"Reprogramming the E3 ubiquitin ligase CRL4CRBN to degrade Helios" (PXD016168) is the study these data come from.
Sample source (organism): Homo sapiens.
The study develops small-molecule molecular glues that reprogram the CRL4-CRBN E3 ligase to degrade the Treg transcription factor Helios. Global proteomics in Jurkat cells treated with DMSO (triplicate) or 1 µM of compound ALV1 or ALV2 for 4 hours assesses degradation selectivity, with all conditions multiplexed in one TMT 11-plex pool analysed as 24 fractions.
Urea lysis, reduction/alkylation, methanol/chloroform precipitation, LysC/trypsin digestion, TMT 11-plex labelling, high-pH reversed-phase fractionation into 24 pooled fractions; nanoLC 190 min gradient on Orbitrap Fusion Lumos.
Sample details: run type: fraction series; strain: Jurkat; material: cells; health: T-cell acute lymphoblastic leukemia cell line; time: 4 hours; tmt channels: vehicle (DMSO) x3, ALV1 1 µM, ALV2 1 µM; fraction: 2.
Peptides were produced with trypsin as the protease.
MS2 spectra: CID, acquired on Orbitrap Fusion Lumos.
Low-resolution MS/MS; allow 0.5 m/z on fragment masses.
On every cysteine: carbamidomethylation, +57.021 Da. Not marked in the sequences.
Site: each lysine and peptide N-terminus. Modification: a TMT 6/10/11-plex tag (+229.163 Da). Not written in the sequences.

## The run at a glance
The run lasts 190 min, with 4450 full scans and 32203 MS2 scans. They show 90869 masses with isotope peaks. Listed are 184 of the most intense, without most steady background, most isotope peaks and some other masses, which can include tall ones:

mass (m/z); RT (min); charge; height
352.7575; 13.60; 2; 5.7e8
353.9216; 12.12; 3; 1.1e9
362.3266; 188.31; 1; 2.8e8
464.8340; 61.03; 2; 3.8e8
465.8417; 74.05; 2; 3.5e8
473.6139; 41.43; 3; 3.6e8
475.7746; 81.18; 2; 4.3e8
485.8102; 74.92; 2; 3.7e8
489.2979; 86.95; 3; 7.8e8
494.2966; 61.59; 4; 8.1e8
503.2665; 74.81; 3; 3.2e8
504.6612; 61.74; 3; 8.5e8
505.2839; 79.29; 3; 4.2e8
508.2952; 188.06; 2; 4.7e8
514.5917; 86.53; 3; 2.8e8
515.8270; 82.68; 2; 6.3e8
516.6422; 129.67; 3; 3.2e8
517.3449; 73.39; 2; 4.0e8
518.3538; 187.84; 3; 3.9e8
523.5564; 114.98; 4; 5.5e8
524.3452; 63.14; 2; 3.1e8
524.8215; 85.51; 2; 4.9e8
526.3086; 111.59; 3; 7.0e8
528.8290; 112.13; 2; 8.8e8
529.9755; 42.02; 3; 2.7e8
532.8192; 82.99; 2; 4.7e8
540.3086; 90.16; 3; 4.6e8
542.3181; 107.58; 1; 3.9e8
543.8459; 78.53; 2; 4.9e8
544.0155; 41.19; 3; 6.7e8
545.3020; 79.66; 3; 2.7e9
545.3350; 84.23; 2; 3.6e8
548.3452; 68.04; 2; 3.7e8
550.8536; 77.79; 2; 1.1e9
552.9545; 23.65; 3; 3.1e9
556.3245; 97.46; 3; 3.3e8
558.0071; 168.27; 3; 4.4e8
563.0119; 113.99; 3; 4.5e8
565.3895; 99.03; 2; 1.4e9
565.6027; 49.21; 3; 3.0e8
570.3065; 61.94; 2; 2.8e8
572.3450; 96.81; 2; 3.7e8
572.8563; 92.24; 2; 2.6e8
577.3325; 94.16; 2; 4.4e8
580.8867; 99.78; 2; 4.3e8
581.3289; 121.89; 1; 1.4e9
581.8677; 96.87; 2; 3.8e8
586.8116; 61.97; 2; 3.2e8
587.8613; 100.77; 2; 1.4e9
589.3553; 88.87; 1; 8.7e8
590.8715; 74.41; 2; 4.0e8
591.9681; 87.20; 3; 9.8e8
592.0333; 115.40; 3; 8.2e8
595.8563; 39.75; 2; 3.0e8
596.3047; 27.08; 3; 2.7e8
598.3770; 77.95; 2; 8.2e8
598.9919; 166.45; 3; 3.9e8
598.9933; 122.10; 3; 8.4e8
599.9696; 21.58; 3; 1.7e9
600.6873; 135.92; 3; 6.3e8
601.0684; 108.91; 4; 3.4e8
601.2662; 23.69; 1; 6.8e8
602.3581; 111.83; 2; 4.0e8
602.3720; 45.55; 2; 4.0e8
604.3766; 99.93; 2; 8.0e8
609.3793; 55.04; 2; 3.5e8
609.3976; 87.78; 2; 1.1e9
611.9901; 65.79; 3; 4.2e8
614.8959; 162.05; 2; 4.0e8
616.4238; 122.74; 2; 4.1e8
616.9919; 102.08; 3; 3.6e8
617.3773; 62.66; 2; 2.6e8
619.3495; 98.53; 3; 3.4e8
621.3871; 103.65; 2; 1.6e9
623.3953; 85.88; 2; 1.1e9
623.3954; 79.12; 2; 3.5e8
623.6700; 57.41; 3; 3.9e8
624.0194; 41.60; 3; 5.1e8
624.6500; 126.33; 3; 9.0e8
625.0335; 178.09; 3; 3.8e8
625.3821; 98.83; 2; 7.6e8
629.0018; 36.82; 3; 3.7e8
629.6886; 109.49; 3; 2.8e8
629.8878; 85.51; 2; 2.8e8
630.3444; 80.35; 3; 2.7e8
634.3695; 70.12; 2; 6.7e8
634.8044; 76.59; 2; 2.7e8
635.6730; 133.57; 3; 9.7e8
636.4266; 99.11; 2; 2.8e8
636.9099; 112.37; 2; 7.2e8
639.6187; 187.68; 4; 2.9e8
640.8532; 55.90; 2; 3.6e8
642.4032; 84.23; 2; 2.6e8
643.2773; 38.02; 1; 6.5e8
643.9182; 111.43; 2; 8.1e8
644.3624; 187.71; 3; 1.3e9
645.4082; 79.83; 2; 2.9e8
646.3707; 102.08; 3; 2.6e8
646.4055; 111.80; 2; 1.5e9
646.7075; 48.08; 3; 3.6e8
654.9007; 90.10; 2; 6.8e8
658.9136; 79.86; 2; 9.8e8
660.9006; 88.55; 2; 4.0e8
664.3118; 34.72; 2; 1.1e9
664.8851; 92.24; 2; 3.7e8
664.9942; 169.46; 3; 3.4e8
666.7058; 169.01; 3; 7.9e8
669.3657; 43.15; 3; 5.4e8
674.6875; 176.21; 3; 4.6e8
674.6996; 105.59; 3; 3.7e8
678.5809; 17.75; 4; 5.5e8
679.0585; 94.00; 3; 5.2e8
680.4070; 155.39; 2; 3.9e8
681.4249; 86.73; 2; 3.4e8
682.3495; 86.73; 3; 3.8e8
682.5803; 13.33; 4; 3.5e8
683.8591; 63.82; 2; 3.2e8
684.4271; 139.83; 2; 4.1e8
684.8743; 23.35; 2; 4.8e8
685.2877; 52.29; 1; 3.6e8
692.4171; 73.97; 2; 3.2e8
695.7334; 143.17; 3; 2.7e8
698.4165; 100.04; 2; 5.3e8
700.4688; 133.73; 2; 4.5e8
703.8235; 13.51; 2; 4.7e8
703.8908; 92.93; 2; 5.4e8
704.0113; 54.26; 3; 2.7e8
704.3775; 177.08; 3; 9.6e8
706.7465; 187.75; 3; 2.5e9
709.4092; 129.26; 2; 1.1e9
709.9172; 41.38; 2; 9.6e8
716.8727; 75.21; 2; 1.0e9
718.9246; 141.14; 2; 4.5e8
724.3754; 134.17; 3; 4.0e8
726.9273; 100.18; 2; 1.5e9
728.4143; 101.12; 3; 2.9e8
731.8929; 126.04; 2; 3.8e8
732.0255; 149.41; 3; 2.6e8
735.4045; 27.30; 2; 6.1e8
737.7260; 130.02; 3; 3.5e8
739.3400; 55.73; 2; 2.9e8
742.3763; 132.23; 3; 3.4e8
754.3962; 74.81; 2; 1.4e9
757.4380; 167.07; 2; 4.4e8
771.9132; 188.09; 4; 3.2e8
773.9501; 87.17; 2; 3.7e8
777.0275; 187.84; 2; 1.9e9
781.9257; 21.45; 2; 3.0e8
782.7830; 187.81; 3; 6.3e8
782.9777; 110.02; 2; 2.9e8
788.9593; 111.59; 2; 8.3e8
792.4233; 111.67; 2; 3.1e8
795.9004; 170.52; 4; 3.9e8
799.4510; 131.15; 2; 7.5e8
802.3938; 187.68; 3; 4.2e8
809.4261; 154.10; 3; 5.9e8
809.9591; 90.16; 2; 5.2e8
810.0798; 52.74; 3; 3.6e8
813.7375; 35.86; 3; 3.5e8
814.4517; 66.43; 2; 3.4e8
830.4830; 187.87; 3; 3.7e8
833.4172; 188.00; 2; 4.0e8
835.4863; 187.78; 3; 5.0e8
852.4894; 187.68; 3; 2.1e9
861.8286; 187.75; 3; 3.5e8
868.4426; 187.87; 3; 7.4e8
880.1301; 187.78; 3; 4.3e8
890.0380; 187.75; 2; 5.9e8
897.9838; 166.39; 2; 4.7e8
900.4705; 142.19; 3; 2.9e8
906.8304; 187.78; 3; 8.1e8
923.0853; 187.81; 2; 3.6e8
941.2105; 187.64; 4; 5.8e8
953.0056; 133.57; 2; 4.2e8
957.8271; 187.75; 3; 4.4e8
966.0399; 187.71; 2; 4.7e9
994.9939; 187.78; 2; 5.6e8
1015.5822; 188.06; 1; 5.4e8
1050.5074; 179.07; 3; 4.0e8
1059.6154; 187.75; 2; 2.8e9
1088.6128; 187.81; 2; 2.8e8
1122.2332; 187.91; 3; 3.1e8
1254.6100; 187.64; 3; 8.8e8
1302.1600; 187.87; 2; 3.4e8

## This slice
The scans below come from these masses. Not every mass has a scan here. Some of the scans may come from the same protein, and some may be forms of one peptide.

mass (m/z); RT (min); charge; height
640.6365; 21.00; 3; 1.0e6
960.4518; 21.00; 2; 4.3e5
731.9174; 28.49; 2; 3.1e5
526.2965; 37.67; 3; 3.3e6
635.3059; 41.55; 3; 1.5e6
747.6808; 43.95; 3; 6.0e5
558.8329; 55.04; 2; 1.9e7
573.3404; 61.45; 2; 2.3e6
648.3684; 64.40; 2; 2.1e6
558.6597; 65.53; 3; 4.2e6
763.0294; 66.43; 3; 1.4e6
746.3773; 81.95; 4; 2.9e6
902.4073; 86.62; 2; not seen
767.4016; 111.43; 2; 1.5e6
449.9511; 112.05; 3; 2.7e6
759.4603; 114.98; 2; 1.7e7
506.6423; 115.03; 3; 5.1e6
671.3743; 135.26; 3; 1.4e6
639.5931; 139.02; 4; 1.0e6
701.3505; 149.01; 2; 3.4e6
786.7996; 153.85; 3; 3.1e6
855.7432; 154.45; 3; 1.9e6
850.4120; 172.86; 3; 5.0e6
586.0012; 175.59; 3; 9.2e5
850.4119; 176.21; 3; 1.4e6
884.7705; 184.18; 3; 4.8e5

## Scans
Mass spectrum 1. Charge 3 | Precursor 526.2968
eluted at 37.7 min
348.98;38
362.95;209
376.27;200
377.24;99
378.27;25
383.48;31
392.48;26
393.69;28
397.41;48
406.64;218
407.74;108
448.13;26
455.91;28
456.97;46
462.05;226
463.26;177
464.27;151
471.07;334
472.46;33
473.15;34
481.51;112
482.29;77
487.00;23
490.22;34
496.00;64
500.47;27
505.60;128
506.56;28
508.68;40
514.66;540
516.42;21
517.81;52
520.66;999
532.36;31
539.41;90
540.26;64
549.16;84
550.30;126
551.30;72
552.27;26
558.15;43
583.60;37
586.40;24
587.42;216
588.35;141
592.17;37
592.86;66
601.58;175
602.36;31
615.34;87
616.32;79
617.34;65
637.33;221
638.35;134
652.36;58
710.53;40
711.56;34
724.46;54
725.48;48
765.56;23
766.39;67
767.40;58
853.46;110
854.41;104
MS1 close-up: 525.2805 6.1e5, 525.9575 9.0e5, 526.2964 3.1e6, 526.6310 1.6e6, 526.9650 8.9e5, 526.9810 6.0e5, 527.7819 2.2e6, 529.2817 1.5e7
Ranked matches: {"FPLHSESSSK": 0.99}
From: XIAP-associated factor 1 (XAF1, Q6GPH4)
Peak assignments: 376.27: y_1 | 463.26: y_2 | 550.30: y_3 | 637.33: y_4 | 766.39: y_5 | 853.46: y_6 | 587.42: b_3 | 724.46: b_4 | 406.64: b_5(2+) | 471.07: b_6(2+) | 514.66: b_7(2+) | 601.58: b_9(2+) | 532.36: y_3-H2O | 520.66: precursor-H2O(3+)

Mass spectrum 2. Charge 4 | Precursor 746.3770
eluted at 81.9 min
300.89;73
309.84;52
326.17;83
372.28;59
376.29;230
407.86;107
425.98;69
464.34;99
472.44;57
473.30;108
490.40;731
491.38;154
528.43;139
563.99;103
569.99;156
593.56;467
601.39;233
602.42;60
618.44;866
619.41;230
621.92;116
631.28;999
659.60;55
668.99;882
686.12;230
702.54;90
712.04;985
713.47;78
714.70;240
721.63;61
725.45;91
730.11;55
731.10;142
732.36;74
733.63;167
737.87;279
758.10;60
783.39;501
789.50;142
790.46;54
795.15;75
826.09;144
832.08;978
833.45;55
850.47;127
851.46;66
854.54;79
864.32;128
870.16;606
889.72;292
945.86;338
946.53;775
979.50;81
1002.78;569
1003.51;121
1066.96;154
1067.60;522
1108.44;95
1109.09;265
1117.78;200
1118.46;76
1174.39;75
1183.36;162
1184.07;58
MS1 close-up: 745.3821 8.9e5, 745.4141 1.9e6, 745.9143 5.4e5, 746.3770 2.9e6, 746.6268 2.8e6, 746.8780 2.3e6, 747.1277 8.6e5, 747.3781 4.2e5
Ranked matches: {"ECSHALQAEDAHQALLETMQNK": 0.99}
From: Threonine aspartase 1 (TASP1, Q9H6P5)
Peak assignments: 376.29: y_1 | 490.40: y_2 | 618.44: y_3 | 309.84: y_3(2+) | 850.47: y_5 | 425.98: y_5(2+) | 979.50: y_6 | 372.28: b_4(2+) | 407.86: b_5(2+) | 464.34: b_6(2+) | 528.43: b_7(2+) | 721.63: b_11(2+) | 569.99: b_13(3+) | 889.72: b_14(2+) | 593.56: b_14(3+) | 945.86: b_15(2+) | 631.28: b_15(3+) | 1002.78: b_16(2+) | 668.99: b_16(3+) | 1066.96: b_17(2+) | 712.04: b_17(3+) | 1117.78: b_18(2+) | 1183.36: b_19(2+) | 832.08: b_20(3+) | 870.16: b_21(3+) | 472.44: y_2-H2O | 473.30: y_2-NH3 | 601.39: y_3-NH3 | 732.36: y_4-NH3 | 833.45: y_5-NH3 | 725.45: b_4-H2O | 686.12: b_10(2+) or y_16(3+) | 602.42: y_3-NH3 13C | 619.41: y_3 13C | 851.46: y_5 13C

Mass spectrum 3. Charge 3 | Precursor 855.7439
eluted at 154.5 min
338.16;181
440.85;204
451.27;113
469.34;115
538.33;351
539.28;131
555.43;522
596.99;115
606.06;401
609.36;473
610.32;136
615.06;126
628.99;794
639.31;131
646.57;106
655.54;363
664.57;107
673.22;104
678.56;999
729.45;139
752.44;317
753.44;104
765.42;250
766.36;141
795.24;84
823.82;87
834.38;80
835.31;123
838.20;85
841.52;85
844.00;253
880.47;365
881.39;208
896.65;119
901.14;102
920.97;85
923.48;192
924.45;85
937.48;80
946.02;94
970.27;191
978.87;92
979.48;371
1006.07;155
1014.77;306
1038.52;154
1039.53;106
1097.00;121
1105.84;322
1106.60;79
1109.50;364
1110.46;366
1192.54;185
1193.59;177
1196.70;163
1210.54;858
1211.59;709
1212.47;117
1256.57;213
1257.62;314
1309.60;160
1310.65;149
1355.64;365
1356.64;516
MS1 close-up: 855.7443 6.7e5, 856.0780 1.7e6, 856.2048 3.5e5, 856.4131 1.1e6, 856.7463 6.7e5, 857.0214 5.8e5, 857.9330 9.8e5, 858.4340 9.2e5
Ranked matches: {"DFM(+15.99)IQGGDFVN(+0.98)GDGTGVASIYR": 0.75}
From: Peptidyl-prolyl cis-trans isomerase H (PPIH, O43447), if the peptide is right
Peak assignments: 338.16: y_2 | 451.27: y_3 | 538.33: y_4 | 609.36: y_5 | 765.42: y_7 | 923.48: y_9 | 1038.52: y_10 | 1210.54: y_12 | 606.06: y_12(2+) | 1309.60: y_13 | 655.54: y_13(2+) | 639.31: b_3 | 752.44: b_4 | 880.47: b_5 | 937.48: b_6 | 1109.50: b_8 | 555.43: b_8(2+) | 1256.57: b_9 | 1355.64: b_10 | 901.14: b_15(2+) | 978.87: b_17(2+) | 1014.77: b_18(2+) | 1192.54: y_12-H2O | 834.38: y_17-H2O(2+) | 841.52: b_14-H2O(2+) | 539.28: y_4 13C | 610.32: y_5 13C | 753.44: b_4 13C | 766.36: y_7 13C | 881.39: b_5 13C | 924.45: y_9 13C | 1039.53: y_10 13C | 1211.59: y_12 13C | 1310.65: y_13 13C

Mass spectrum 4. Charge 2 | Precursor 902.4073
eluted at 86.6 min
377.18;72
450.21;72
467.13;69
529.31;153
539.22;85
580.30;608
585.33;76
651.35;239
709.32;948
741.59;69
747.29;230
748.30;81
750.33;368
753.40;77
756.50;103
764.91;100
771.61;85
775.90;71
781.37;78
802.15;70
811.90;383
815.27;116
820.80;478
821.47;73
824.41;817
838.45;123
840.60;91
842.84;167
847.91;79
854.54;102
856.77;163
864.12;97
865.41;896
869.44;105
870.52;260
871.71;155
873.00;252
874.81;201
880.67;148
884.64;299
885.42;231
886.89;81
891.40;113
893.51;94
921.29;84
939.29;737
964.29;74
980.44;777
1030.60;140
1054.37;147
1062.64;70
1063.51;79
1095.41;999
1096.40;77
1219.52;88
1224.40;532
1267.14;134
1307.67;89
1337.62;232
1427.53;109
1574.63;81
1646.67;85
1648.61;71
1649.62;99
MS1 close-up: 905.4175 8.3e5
Ranked matches: {"FCNVDDDELREY": 0.99}
From: Cullin-associated NEDD8-dissociated protein 1 (CAND1, Q86VP6)
Peak assignments: 467.13: y_3 | 580.30: y_4 | 709.32: y_5 | 824.41: y_6 | 939.29: y_7 | 1054.37: y_8 | 1427.53: y_11 | 377.18: b_1 | 651.35: b_3 | 750.33: b_4 | 865.41: b_5 | 980.44: b_6 | 1095.41: b_7 | 1224.40: b_8 | 1337.62: b_9 | 747.29: b_10(2+) | 811.90: b_11(2+) | 450.21: y_3-NH3 | 921.29: y_7-H2O | 893.51: precursor-H2O(2+) | 1096.40: b_7 13C

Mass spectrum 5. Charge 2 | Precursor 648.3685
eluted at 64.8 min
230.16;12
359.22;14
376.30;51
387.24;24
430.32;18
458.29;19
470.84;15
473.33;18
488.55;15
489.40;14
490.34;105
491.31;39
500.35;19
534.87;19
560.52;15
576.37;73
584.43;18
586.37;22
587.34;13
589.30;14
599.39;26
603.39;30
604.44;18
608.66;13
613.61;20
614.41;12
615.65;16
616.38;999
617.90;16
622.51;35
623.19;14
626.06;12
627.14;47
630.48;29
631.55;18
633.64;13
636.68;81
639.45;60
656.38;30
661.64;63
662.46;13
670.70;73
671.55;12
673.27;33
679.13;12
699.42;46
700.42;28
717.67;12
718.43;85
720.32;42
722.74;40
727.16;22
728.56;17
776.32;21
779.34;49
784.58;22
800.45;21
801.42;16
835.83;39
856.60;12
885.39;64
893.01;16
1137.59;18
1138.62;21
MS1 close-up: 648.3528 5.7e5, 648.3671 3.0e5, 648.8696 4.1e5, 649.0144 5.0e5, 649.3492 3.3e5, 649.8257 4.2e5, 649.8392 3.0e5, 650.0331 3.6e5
Ranked matches: {"EVM(+15.99)DSLK": 0.90}
From: Structural maintenance of chromosomes protein 4 (SMC4, Q9NTJ3)
Peak assignments: 376.30: y_1 | 576.37: y_3 | 720.32: b_4 | 673.27: y_4-H2O | 779.34: a_5 | 639.45: precursor-H2O(2+)

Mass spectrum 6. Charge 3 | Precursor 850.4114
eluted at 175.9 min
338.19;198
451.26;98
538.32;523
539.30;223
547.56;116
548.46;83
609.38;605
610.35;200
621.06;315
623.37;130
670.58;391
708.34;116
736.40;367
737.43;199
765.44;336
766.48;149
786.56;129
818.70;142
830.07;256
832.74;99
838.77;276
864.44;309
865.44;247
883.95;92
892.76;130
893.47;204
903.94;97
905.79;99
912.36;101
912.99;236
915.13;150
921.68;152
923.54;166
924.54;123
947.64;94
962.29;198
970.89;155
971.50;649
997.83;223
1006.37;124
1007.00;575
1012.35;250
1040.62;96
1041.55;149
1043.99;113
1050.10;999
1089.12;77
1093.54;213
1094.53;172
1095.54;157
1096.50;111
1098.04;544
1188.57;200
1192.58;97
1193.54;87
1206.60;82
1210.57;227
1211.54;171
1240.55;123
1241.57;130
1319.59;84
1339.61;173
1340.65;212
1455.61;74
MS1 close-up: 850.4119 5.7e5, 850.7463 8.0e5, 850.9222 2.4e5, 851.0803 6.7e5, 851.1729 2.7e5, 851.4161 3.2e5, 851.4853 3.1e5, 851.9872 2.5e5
Ranked matches: {"DFMIQGGDFVN(+0.98)GDGTGVASIYR": 0.95}
From: Peptidyl-prolyl cis-trans isomerase H (PPIH, O43447)
Peak assignments: 338.19: y_2 | 451.26: y_3 | 538.32: y_4 | 609.38: y_5 | 708.34: y_6 | 765.44: y_7 | 923.54: y_9 | 1210.57: y_12 | 786.56: y_15(2+) | 623.37: b_3 | 736.40: b_4 | 864.44: b_5 | 1093.54: b_8 | 1240.55: b_9 | 621.06: b_9(2+) | 1339.61: b_10 | 670.58: b_10(2+) | 921.68: b_16(2+) | 970.89: b_17(2+) | 1006.37: b_18(2+) | 1050.10: b_19(2+) | 1192.58: y_12-H2O | 883.95: b_15-H2O(2+) | 539.30: y_4 13C | 610.35: y_5 13C | 737.43: b_4 13C | 766.48: y_7 13C | 924.54: y_9 13C | 1094.53: b_8 13C | 1193.54: y_12-H2O 13C | 1211.54: y_12 13C

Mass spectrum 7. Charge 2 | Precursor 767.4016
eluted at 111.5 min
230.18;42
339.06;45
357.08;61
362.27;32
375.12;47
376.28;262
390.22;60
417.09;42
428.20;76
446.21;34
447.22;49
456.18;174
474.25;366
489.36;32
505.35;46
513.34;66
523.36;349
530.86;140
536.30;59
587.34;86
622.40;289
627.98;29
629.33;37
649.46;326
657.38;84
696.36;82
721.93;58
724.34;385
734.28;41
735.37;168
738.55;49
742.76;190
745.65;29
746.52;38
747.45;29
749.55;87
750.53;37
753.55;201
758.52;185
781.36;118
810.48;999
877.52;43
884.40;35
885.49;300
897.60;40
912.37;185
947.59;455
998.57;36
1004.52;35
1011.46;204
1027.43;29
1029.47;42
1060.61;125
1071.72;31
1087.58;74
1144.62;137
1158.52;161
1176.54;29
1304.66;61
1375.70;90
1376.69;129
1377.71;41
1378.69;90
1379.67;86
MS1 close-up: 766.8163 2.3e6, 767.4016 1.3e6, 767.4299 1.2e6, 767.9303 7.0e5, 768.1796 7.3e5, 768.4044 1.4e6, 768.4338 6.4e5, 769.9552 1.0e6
Ranked matches: no reliable match

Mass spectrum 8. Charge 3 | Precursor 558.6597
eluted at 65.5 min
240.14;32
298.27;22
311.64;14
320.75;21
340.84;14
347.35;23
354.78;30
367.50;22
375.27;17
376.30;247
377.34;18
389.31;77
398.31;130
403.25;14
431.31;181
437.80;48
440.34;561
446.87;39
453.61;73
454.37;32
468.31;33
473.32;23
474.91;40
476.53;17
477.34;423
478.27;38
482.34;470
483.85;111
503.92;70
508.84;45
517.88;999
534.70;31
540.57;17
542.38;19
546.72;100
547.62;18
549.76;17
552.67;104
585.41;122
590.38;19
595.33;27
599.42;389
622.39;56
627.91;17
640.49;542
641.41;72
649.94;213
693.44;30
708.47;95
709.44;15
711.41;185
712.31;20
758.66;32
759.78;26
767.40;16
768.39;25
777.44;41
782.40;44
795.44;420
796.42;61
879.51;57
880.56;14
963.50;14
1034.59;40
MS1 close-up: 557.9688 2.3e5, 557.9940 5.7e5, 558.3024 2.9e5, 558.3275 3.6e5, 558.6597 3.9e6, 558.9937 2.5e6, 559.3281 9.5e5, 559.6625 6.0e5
Ranked matches: {"LHDLSPAAYTK": 0.99}
From: Nuclear factor of activated T-cells, cytoplasmic 1 (NFATC1, O95644)
Peak assignments: 376.30: y_1 | 477.34: y_2 | 640.49: y_3 | 320.75: y_3(2+) | 711.41: y_4 | 782.40: y_5 | 879.51: y_6 | 440.34: y_6(2+) | 483.85: y_7(2+) | 595.33: b_3 | 298.27: b_3(2+) | 708.47: b_4 | 354.78: b_4(2+) | 795.44: b_5 | 398.31: b_5(2+) | 446.87: b_6(2+) | 482.34: b_7(2+) | 1034.59: b_8 | 517.88: b_8(2+) | 599.42: b_9(2+) | 649.94: b_10(2+) | 622.39: y_3-H2O | 693.44: y_4-H2O | 431.31: y_6-H2O(2+) | 777.44: b_5-H2O | 389.31: b_5-H2O(2+) | 437.80: b_6-H2O(2+) | 473.32: b_7-H2O(2+) | 508.84: b_8-H2O(2+) | 552.67: precursor-H2O(3+) | 377.34: y_1 13C | 478.27: y_2 13C | 641.41: y_3 13C | 709.44: b_4 13C | 712.31: y_4 13C | 796.42: b_5 13C | 880.56: y_6 13C

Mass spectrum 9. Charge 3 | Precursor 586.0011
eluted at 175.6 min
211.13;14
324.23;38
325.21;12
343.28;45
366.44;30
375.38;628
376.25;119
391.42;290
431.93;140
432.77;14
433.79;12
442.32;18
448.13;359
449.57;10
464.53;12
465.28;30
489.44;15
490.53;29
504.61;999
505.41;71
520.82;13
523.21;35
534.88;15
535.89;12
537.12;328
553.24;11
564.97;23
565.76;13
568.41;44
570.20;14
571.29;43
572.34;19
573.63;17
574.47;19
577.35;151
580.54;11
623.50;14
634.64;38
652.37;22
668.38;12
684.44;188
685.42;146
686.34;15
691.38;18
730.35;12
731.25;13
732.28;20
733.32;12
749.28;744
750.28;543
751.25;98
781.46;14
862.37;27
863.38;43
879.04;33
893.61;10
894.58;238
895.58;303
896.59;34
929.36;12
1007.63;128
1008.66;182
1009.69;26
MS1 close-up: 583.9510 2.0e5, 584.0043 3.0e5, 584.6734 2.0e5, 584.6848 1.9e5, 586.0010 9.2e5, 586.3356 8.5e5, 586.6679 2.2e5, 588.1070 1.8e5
Ranked matches: {"VLEIPLLPENSM(+15.99)R": 0.99}
From: Nuclear factor of activated T-cells, cytoplasmic 1 (NFATC1, O95644)
Peak assignments: 523.21: y_4 | 652.37: y_5 | 749.28: y_6 | 375.38: y_6(2+) | 862.37: y_7 | 431.93: y_7(2+) | 537.12: y_9(2+) | 571.29: b_3 | 684.44: b_4 | 391.42: b_5(2+) | 894.58: b_6 | 448.13: b_6(2+) | 1007.63: b_7 | 504.61: b_7(2+) | 572.34: b_3 13C

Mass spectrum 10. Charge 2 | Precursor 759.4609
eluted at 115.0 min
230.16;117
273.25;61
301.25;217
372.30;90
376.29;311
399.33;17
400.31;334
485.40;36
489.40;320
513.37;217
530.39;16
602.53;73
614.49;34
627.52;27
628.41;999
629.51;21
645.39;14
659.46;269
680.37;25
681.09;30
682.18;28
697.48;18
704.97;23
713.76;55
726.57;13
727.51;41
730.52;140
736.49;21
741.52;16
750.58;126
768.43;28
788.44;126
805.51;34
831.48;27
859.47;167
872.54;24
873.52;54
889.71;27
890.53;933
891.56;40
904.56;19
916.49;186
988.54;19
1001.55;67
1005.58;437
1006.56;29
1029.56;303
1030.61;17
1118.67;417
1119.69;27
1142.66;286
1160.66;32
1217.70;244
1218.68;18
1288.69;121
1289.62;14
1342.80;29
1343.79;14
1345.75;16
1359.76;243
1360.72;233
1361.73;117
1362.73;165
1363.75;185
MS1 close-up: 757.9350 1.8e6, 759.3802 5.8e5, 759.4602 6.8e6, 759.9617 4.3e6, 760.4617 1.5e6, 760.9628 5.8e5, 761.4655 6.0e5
Ranked matches: {"AVIDCAGILK": 0.99}
From: Nuclear factor of activated T-cells, cytoplasmic 1 (NFATC1, O95644)
Peak assignments: 376.29: y_1 | 489.40: y_2 | 602.53: y_3 | 659.46: y_4 | 730.52: y_5 | 890.53: y_6 | 1005.58: y_7 | 1118.67: y_8 | 1217.70: y_9 | 301.25: b_1 | 400.31: b_2 | 513.37: b_3 | 628.41: b_4 | 788.44: b_5 | 859.47: b_6 | 916.49: b_7 | 1029.56: b_8 | 1142.66: b_9 | 872.54: y_6-H2O | 873.52: y_6-NH3 | 988.54: y_7-NH3 | 273.25: a_1 | 372.30: a_2 | 485.40: a_3 | 831.48: a_6 | 1001.55: a_8 | 750.58: precursor-H2O(2+) | 629.51: b_4 13C | 891.56: y_6 13C | 1006.56: y_7 13C | 1030.61: b_8 13C | 1119.69: y_8 13C | 1218.68: y_9 13C

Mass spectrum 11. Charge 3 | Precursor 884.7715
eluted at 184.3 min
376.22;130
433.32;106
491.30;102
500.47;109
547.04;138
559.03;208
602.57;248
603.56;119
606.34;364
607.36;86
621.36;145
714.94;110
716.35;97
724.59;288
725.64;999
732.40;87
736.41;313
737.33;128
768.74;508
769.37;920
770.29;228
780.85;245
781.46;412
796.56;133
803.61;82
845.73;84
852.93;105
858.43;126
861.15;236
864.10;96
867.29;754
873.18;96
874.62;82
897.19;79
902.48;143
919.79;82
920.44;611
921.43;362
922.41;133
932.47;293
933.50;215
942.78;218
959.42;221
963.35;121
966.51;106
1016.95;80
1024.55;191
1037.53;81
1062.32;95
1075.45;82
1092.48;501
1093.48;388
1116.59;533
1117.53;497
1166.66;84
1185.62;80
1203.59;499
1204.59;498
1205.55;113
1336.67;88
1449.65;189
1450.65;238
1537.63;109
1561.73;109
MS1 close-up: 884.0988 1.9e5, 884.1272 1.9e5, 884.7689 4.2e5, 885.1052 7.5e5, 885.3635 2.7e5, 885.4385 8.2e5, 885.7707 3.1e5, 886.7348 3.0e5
Ranked matches: {"EVYDPSPVSPFICYYDDK": 0.99}
From: Zinc finger CCHC domain-containing protein 7 (ZCCHC7, Q8N3Z6)
Peak assignments: 376.22: y_1 | 491.30: y_2 | 606.34: y_3 | 769.37: y_4 | 932.47: y_5 | 1092.48: y_6 | 547.04: y_6(2+) | 1205.55: y_7 | 1449.65: y_9 | 725.64: y_9(2+) | 768.74: y_10(2+) | 867.29: y_12(2+) | 959.42: y_14(2+) | 1016.95: y_15(2+) | 621.36: b_3 | 736.41: b_4 | 920.44: b_6 | 1116.59: b_8 | 1203.59: b_9 | 602.57: b_9(2+) | 724.59: b_11(2+) | 780.85: b_12(2+) | 861.15: b_13(2+) | 942.78: b_14(2+) | 1075.45: y_6-NH3 | 902.48: b_6-H2O | 1185.62: b_9-H2O | 607.36: y_3 13C | 737.33: b_4 13C | 770.29: y_4 13C | 921.43: b_6 13C | 933.50: y_5 13C | 1093.48: y_6 13C

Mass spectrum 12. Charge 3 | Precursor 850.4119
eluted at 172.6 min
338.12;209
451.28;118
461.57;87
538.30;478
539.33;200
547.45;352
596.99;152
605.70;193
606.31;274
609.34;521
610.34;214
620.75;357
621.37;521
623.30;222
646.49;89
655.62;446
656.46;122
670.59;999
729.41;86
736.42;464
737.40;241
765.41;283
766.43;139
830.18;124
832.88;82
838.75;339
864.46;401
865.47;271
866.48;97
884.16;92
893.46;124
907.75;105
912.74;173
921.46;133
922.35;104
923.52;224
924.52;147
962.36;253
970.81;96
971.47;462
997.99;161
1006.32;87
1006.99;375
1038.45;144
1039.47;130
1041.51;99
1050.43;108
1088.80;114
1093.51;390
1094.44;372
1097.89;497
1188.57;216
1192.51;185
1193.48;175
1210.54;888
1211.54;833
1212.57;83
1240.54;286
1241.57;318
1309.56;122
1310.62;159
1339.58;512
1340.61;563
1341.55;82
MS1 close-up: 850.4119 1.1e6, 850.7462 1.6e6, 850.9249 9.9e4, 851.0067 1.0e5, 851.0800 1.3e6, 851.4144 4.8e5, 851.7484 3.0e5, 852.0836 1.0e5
Same precursor as scan 6, but 3 min earlier. Recurring here: scan 6's b_19(2+), y_2, y_3, y_4, y_5, y_7, y_9 and y_12.
Ranked matches: {"DFMIQGGDFVN(+0.98)GDGTGVASIYR": 0.75}
From: Peptidyl-prolyl cis-trans isomerase H (PPIH, O43447), if the peptide is right
Peak assignments: 338.12: y_2 | 451.28: y_3 | 538.30: y_4 | 609.34: y_5 | 765.41: y_7 | 866.48: y_8 | 923.52: y_9 | 1038.45: y_10 | 1210.54: y_12 | 605.70: y_12(2+) | 1309.56: y_13 | 655.62: y_13(2+) | 907.75: y_18(2+) | 623.30: b_3 | 736.42: b_4 | 864.46: b_5 | 921.46: b_6 | 1093.51: b_8 | 1240.54: b_9 | 1339.58: b_10 | 970.81: b_17(2+) | 1006.32: b_18(2+) | 1050.43: b_19(2+) | 1192.51: y_12-H2O | 646.49: y_13-H2O(2+) | 539.33: y_4 13C | 610.34: y_5 13C | 737.40: b_4 13C | 766.43: y_7 13C | 865.47: b_5 13C | 924.52: y_9 13C | 1193.48: y_12-H2O 13C | 1211.54: y_12 13C

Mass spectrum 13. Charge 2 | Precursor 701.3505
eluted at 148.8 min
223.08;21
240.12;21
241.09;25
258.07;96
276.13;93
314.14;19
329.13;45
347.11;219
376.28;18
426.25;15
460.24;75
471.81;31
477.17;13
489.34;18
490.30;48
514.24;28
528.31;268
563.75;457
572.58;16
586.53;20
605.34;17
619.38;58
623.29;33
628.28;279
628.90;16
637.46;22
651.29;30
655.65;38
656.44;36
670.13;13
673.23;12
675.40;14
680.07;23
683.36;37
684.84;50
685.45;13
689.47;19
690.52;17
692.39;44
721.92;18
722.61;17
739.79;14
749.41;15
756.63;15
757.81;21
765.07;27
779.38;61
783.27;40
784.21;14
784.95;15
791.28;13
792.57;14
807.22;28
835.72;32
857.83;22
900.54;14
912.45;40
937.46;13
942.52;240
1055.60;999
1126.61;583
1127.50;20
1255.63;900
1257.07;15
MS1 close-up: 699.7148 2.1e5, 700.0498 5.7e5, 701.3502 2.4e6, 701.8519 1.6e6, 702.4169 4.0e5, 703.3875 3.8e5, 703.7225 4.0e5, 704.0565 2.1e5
Ranked matches: {"FIECYIAEQ": 0.99}
From: Transketolase (TKT, P29401)
Peak assignments: 276.13: y_2 | 347.11: y_3 | 460.24: y_4 | 623.29: y_5 | 783.27: y_6 | 912.45: y_7 | 490.30: b_2 | 619.38: b_3 | 779.38: b_4 | 942.52: b_5 | 1055.60: b_6 | 1126.61: b_7 | 1255.63: b_8 | 258.07: y_2-H2O | 329.13: y_3-H2O | 692.39: precursor-H2O(2+) | 784.21: y_6 13C | 1127.50: b_7 13C

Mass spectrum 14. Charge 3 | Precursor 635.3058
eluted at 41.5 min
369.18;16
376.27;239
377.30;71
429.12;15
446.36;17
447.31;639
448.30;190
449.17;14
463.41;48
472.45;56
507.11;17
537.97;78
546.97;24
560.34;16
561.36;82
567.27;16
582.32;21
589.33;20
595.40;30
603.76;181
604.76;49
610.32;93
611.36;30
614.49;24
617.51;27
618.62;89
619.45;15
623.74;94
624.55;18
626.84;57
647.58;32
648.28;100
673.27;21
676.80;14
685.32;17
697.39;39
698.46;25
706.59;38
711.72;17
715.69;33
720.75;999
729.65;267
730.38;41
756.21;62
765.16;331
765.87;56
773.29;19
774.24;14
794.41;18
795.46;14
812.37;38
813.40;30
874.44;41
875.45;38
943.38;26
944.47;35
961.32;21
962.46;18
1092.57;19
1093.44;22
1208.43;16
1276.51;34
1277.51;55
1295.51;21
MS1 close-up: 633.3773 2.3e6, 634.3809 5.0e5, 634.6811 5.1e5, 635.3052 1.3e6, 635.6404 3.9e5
Ranked matches: {"SEDPDTSMDSYAK": 0.99}
From: Carnitine O-palmitoyltransferase 1, liver isoform (CPT1A, P50416)
Peak assignments: 376.27: y_1 | 447.31: y_2 | 610.32: y_3 | 697.39: y_4 | 812.37: y_5 | 623.74: y_9(2+) | 561.36: b_3 | 874.44: b_6 | 961.32: b_7 | 546.97: b_8(2+) | 765.16: b_12(2+) | 595.40: b_9-H2O(2+) | 1276.51: b_10-H2O | 720.75: b_11-H2O(2+) or y_11-H2O(2+) | 729.65: b_11(2+) or y_11(2+) | 377.30: y_1 13C | 448.30: y_2 13C | 611.36: y_3 13C

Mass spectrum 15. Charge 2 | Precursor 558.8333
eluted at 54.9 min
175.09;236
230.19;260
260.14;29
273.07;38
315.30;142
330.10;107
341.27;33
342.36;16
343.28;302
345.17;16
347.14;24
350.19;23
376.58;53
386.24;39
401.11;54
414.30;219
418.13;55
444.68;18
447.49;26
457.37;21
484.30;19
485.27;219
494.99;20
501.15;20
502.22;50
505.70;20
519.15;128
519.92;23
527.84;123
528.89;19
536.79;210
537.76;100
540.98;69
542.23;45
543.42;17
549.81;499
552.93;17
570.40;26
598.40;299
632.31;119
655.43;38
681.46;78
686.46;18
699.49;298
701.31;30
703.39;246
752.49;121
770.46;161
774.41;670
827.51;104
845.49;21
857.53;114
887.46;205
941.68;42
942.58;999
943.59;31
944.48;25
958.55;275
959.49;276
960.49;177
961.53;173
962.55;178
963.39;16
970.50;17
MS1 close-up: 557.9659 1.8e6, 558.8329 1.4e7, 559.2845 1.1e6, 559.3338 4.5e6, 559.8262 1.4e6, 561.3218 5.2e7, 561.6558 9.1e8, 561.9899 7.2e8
Ranked matches: {"LAALTAGDR": 0.99}
From: Carnitine O-palmitoyltransferase 1, liver isoform (CPT1A, P50416)
Peak assignments: 175.09: y_1 | 347.14: y_3 | 418.13: y_4 | 519.15: y_5 | 260.14: y_5(2+) | 632.31: y_6 | 703.39: y_7 | 774.41: y_8 | 343.28: b_1 | 414.30: b_2 | 485.27: b_3 | 598.40: b_4 | 699.49: b_5 | 770.46: b_6 | 827.51: b_7 | 942.58: b_8 | 273.07: y_2-NH3 | 330.10: y_3-NH3 | 401.11: y_4-NH3 | 502.22: y_5-NH3 | 681.46: b_5-H2O | 752.49: b_6-H2O | 315.30: a_1 | 386.24: a_2 | 457.37: a_3 | 570.40: a_4 | 549.81: precursor-H2O(2+) | 943.59: b_8 13C

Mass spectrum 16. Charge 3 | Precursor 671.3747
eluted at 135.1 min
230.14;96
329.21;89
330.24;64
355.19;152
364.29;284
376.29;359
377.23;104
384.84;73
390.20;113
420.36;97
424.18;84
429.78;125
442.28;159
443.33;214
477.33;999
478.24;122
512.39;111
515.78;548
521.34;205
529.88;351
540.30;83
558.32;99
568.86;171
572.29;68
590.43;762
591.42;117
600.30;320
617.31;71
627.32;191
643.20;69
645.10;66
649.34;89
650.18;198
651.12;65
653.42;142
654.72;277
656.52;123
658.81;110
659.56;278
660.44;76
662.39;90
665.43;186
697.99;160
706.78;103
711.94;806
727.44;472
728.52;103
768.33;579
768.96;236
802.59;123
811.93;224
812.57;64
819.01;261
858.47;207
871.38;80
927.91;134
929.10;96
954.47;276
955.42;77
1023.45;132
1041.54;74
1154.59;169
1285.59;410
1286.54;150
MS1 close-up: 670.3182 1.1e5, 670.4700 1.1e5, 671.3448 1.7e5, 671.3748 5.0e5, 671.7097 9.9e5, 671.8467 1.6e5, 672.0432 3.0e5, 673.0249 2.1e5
Ranked matches: {"CPLPAADSLMHLTK": 0.99}
From: Pre-mRNA-processing factor 17 (CDC40, O60508)
Peak assignments: 376.29: y_1 | 477.33: y_2 | 590.43: y_3 | 727.44: y_4 | 364.29: y_4(2+) | 858.47: y_5 | 429.78: y_5(2+) | 529.88: y_7(2+) | 658.81: y_10(2+) | 706.78: y_11(2+) | 811.93: y_13(2+) | 390.20: b_1 | 600.30: b_3 | 384.84: b_5(2+) | 420.36: b_6(2+) | 954.47: b_7 | 1041.54: b_8 | 1154.59: b_9 | 1285.59: b_10 | 643.20: b_10(2+) | 711.94: b_11(2+) | 819.01: b_13(2+) | 649.34: y_10-H2O(2+) | 697.99: y_11-H2O(2+) | 1023.45: b_8-H2O | 512.39: b_8-H2O(2+) | 568.86: b_9-H2O(2+) | 768.33: b_12(2+) or b_5 | 665.43: precursor-H2O(3+) | 377.23: y_1 13C | 478.24: y_2 13C | 591.42: y_3 13C | 728.52: y_4 13C | 955.42: b_7 13C | 1286.54: b_10 13C

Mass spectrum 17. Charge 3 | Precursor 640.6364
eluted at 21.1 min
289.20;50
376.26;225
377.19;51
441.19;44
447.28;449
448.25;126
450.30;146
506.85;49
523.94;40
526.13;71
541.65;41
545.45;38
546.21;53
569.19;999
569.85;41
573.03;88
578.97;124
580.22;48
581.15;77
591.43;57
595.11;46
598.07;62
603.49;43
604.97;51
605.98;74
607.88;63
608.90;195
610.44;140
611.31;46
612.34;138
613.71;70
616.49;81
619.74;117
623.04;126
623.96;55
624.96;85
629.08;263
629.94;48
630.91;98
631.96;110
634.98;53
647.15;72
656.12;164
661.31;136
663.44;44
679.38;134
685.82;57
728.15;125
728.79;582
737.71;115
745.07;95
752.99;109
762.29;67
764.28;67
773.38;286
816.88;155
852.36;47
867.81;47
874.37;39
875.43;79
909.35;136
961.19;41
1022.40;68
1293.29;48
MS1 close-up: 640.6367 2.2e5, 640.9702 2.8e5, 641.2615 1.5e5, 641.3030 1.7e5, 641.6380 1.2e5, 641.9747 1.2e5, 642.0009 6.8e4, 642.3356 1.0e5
Relative to scan 14, this peptide measures about 15.99 Da heavier. Recurring here: scan 14's b_6, y_1, y_2 and y_3. Shifted by that mass, divided by the ion's charge: scan 14's y_9(2+) to 631.96.
Ranked matches: {"SEDPDTSM(+15.99)DSYAK": 0.99}
From: Carnitine O-palmitoyltransferase 1, liver isoform (CPT1A, P50416)
Peak assignments: 376.26: y_1 | 447.28: y_2 | 610.44: y_3 | 523.94: y_7(2+) | 631.96: y_9(2+) | 773.38: b_5 | 874.37: b_6 | 612.34: b_9(2+) | 656.12: b_10(2+) | 679.38: y_4-H2O | 623.04: y_9-H2O(2+) | 289.20: a_1 | 728.79: b_11-H2O(2+) or y_11-H2O(2+) | 737.71: y_11(2+) or b_11(2+) | 377.19: y_1 13C | 448.25: y_2 13C | 611.31: y_3 13C

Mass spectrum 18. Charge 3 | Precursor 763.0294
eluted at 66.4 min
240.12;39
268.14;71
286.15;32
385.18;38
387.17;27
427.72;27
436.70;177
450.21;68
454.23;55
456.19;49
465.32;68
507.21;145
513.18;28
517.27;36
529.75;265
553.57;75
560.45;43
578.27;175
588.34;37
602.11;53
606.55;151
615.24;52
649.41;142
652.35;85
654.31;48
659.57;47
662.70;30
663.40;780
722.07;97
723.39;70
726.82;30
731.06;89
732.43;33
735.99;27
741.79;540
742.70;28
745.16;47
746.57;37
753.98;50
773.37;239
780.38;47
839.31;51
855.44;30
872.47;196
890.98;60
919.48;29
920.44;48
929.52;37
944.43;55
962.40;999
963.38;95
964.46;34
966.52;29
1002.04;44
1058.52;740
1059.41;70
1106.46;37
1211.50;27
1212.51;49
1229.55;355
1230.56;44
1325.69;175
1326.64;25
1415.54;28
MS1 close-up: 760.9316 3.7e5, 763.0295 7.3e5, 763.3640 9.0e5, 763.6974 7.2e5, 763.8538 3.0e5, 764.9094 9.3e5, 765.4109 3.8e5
Ranked matches: {"GTEAGQVGEPGIPTGEAGPSCS": 0.99}
From: Protein phosphatase 1G (PPM1G, O15355)
Peak assignments: 450.21: y_4 | 507.21: y_5 | 578.27: y_6 | 962.40: y_10 | 1229.55: y_13 | 1415.54: y_15 | 517.27: b_3 | 588.34: b_4 | 773.37: b_6 | 872.47: b_7 | 436.70: b_7(2+) | 929.52: b_8 | 1058.52: b_9 | 1325.69: b_12 | 663.40: b_12(2+) | 890.98: b_17(2+) | 919.48: b_18(2+) | 944.43: y_10-H2O | 1211.50: y_13-H2O | 654.31: b_12-H2O(2+) | 606.55: b_11(2+) or y_13-H2O(2+) | 963.38: y_10 13C | 1059.41: b_9 13C | 1230.56: y_13 13C | 1326.64: b_12 13C

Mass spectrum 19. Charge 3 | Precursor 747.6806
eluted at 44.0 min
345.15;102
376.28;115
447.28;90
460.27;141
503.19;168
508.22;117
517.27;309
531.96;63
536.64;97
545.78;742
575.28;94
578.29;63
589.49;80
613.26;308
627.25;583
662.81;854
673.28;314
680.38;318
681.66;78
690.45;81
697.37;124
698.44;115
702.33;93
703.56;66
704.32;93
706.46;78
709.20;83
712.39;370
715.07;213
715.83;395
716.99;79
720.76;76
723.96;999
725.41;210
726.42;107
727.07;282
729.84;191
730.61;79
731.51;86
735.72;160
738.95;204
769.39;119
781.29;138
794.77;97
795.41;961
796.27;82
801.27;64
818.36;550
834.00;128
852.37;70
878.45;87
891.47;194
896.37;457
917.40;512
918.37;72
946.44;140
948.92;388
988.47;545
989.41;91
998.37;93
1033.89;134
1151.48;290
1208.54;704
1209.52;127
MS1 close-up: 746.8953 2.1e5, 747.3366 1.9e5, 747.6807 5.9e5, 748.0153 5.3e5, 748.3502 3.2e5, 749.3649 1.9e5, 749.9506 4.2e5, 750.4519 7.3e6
Ranked matches: {"SFTDDTHGYAVNEDDVAR": 0.99}
From: Probable serine carboxypeptidase CPVL (CPVL, Q9H3G5)
Peak assignments: 345.15: y_3 | 460.27: y_4 | 575.28: y_5 | 704.32: y_6 | 818.36: y_7 | 917.40: y_8 | 988.47: y_9 | 1151.48: y_10 | 1208.54: y_11 | 673.28: y_12(2+) | 723.96: y_13(2+) | 781.29: y_14(2+) | 680.38: b_4 | 795.41: b_5 | 896.37: b_6 | 517.27: b_7(2+) | 545.78: b_8(2+) | 627.25: b_9(2+) | 662.81: b_10(2+) | 712.39: b_11(2+) | 769.39: b_12(2+) | 834.00: b_13(2+) | 891.47: b_14(2+) | 948.92: b_15(2+) | 998.37: b_16(2+) | 1033.89: b_17(2+) | 801.27: y_7-NH3 | 878.45: b_6-H2O | 796.27: b_5 13C | 918.37: y_8 13C | 989.41: y_9 13C | 1209.52: y_11 13C

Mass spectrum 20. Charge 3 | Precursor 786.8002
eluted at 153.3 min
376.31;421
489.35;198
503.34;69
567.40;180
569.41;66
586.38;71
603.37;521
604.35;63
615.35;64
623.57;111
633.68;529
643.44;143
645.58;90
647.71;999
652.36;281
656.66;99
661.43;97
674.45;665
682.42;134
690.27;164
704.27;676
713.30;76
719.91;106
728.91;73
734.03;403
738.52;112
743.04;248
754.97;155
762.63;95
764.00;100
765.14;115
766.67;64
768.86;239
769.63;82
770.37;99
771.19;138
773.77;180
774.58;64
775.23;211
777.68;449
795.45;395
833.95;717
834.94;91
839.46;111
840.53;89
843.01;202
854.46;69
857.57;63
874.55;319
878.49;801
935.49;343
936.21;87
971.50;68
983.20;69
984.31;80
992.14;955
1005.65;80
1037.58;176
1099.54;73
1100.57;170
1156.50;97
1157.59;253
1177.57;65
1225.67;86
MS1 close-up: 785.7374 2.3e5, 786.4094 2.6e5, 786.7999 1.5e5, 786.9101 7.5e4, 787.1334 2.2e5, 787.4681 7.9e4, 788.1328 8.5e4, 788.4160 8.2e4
Ranked matches: {"TTHLLPIQSTYSLANIK": 0.99}
From: NK-tumor recognition protein (NKTR, P30414)
Peak assignments: 376.31: y_1 | 489.35: y_2 | 603.37: y_3 | 674.45: y_4 | 874.55: y_6 | 1037.58: y_7 | 1225.67: y_9 | 734.03: y_11(2+) | 839.46: y_13(2+) | 569.41: b_3 | 682.42: b_4 | 795.45: b_5 | 1005.65: b_7 | 503.34: b_7(2+) | 567.40: b_8(2+) | 661.43: b_10(2+) | 743.04: b_11(2+) | 843.01: b_13(2+) | 878.49: b_14(2+) | 935.49: b_15(2+) | 992.14: b_16(2+) | 586.38: y_3-NH3 | 857.57: y_6-NH3 | 652.36: b_10-H2O(2+) | 833.95: b_13-H2O(2+) | 983.20: b_16-H2O(2+)

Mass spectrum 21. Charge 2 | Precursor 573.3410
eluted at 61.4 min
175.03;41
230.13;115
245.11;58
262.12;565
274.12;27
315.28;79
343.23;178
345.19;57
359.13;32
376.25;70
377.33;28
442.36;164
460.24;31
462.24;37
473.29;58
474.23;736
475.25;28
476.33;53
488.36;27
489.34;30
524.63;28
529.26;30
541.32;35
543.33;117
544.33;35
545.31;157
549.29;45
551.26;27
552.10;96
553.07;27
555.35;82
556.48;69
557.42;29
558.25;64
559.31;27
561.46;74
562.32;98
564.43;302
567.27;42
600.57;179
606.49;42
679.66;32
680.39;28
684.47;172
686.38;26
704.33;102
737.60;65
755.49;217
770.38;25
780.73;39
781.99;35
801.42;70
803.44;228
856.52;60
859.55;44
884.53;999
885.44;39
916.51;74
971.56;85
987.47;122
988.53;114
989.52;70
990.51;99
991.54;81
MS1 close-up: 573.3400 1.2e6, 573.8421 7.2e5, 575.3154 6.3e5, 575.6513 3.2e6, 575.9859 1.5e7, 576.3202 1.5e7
Ranked matches: {"LVEIAESR": 0.98}
From: DNA repair protein RAD51 homolog 2 (RAD51B, O15315)
Peak assignments: 175.03: y_1 | 262.12: y_2 | 462.24: y_4 | 704.33: y_6 | 803.44: y_7 | 343.23: b_1 | 442.36: b_2 | 684.47: b_4 | 755.49: b_5 | 884.53: b_6 | 971.56: b_7 | 245.11: y_2-NH3 | 558.25: y_5-NH3 | 686.38: y_6-H2O | 315.28: a_1 | 543.33: a_3 | 856.52: a_6 | 564.43: precursor-H2O(2+) | 559.31: y_5-NH3 13C | 885.44: b_6 13C

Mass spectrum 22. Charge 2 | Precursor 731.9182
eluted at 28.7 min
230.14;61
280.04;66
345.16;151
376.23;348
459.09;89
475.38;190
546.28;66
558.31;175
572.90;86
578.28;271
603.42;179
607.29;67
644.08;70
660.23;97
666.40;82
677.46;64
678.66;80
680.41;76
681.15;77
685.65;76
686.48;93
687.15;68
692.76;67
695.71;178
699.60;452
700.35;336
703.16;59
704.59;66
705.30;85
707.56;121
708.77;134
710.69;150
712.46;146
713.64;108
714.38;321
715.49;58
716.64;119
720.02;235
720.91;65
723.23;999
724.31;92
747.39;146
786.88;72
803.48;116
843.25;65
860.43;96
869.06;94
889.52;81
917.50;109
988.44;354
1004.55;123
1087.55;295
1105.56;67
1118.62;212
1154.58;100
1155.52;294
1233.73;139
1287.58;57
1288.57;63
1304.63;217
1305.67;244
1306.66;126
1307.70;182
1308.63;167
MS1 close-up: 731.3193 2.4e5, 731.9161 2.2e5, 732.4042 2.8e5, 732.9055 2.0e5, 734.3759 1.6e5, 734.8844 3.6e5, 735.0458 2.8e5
Ranked matches: {"DNSNSLQVK": 0.99}
From: RAS guanyl-releasing protein 2 (RASGRP2, Q7LDG7)
Peak assignments: 376.23: y_1 | 475.38: y_2 | 603.42: y_3 | 803.48: y_5 | 917.50: y_6 | 1004.55: y_7 | 1118.62: y_8 | 345.16: b_1 | 546.28: b_3 | 660.23: b_4 | 747.39: b_5 | 860.43: b_6 | 988.44: b_7 | 1087.55: b_8 | 843.25: b_6-NH3 | 723.23: precursor-H2O(2+)

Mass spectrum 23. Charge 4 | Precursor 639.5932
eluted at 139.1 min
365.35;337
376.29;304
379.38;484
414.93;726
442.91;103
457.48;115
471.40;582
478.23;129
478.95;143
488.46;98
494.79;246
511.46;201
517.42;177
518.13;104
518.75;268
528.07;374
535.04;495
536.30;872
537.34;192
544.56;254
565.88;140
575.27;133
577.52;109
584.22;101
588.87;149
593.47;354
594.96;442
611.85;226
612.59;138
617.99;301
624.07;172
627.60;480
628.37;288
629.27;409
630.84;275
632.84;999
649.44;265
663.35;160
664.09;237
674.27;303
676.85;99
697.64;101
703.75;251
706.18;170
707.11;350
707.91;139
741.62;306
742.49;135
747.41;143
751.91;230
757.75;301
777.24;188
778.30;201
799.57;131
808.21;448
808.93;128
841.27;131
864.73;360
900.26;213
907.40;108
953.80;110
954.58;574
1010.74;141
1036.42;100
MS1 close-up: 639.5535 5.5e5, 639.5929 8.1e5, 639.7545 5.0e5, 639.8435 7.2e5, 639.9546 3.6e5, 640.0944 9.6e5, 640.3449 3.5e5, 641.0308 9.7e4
Ranked matches: {"FGWHAIIVDGHSVEELCK": 0.99}
From: Transketolase (TKT, P29401)
Peak assignments: 376.29: y_1 | 536.30: y_2 | 649.44: y_3 | 778.30: y_4 | 907.40: y_5 | 808.21: y_12(2+) | 864.73: y_13(2+) | 900.26: y_14(2+) | 379.38: b_4(2+) | 414.93: b_5(2+) | 471.40: b_6(2+) | 528.07: b_7(2+) | 577.52: b_8(2+) | 663.35: b_10(2+) | 593.47: b_14(3+) | 1010.74: b_16(2+) | 674.27: b_16(3+) | 537.34: y_2 13C

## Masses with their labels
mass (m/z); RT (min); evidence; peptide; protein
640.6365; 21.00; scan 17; SEDPDTSM(+15.99)DSYAK; CPT1A
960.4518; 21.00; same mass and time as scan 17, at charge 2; SEDPDTSM(+15.99)DSYAK; CPT1A
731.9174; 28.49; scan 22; DNSNSLQVK; RASGRP2
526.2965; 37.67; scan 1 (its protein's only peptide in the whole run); FPLHSESSSK; XAF1 (rests on one peptide)
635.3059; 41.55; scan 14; SEDPDTSMDSYAK; CPT1A
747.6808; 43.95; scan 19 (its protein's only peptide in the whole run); SFTDDTHGYAVNEDDVAR; CPVL (rests on one peptide)
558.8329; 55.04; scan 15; LAALTAGDR; CPT1A
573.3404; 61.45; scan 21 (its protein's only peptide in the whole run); LVEIAESR; RAD51B (rests on one peptide)
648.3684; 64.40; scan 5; EVM(+15.99)DSLK; SMC4
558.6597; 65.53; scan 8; LHDLSPAAYTK; NFATC1
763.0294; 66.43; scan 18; GTEAGQVGEPGIPTGEAGPSCS; PPM1G
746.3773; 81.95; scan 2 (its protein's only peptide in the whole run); ECSHALQAEDAHQALLETMQNK; TASP1 (rests on one peptide)
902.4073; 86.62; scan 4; FCNVDDDELREY; CAND1
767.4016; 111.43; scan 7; unlabelled; -
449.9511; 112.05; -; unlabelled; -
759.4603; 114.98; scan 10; AVIDCAGILK; NFATC1
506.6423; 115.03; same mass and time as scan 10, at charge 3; AVIDCAGILK; NFATC1
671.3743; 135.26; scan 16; CPLPAADSLMHLTK; CDC40
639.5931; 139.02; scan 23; FGWHAIIVDGHSVEELCK; TKT
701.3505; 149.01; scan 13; FIECYIAEQ; TKT
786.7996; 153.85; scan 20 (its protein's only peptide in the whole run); TTHLLPIQSTYSLANIK; NKTR (rests on one peptide)
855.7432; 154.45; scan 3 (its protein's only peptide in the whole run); DFM(+15.99)IQGGDFVN(+0.98)GDGTGVASIYR (uncertain); PPIH, if the peptide is right (rests on one peptide)
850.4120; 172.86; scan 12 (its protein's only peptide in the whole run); DFMIQGGDFVN(+0.98)GDGTGVASIYR (uncertain); PPIH, if the peptide is right (rests on one peptide)
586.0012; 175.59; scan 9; VLEIPLLPENSM(+15.99)R; NFATC1
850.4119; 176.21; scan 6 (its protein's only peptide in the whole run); DFMIQGGDFVN(+0.98)GDGTGVASIYR; PPIH (rests on one peptide)
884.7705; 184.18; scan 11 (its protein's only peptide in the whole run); EVYDPSPVSPFICYYDDK; ZCCHC7 (rests on one peptide)

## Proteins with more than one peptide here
- Scans 8, 9 and 10: 3 peptides of Nuclear factor of activated T-cells, cytoplasmic 1 (NFATC1, O95644). These scans cover residues 516-538 and 768-778 of its 943 residues.
- Scans 13 and 23: 2 peptides of Transketolase (TKT, P29401). These scans cover residues 209-226 and 359-367 of its 623 residues.
- Scans 14, 15 and 17: 2 peptides of Carnitine O-palmitoyltransferase 1, liver isoform (CPT1A, P50416). These scans cover residues 380-388 and 429-441 of its 773 residues.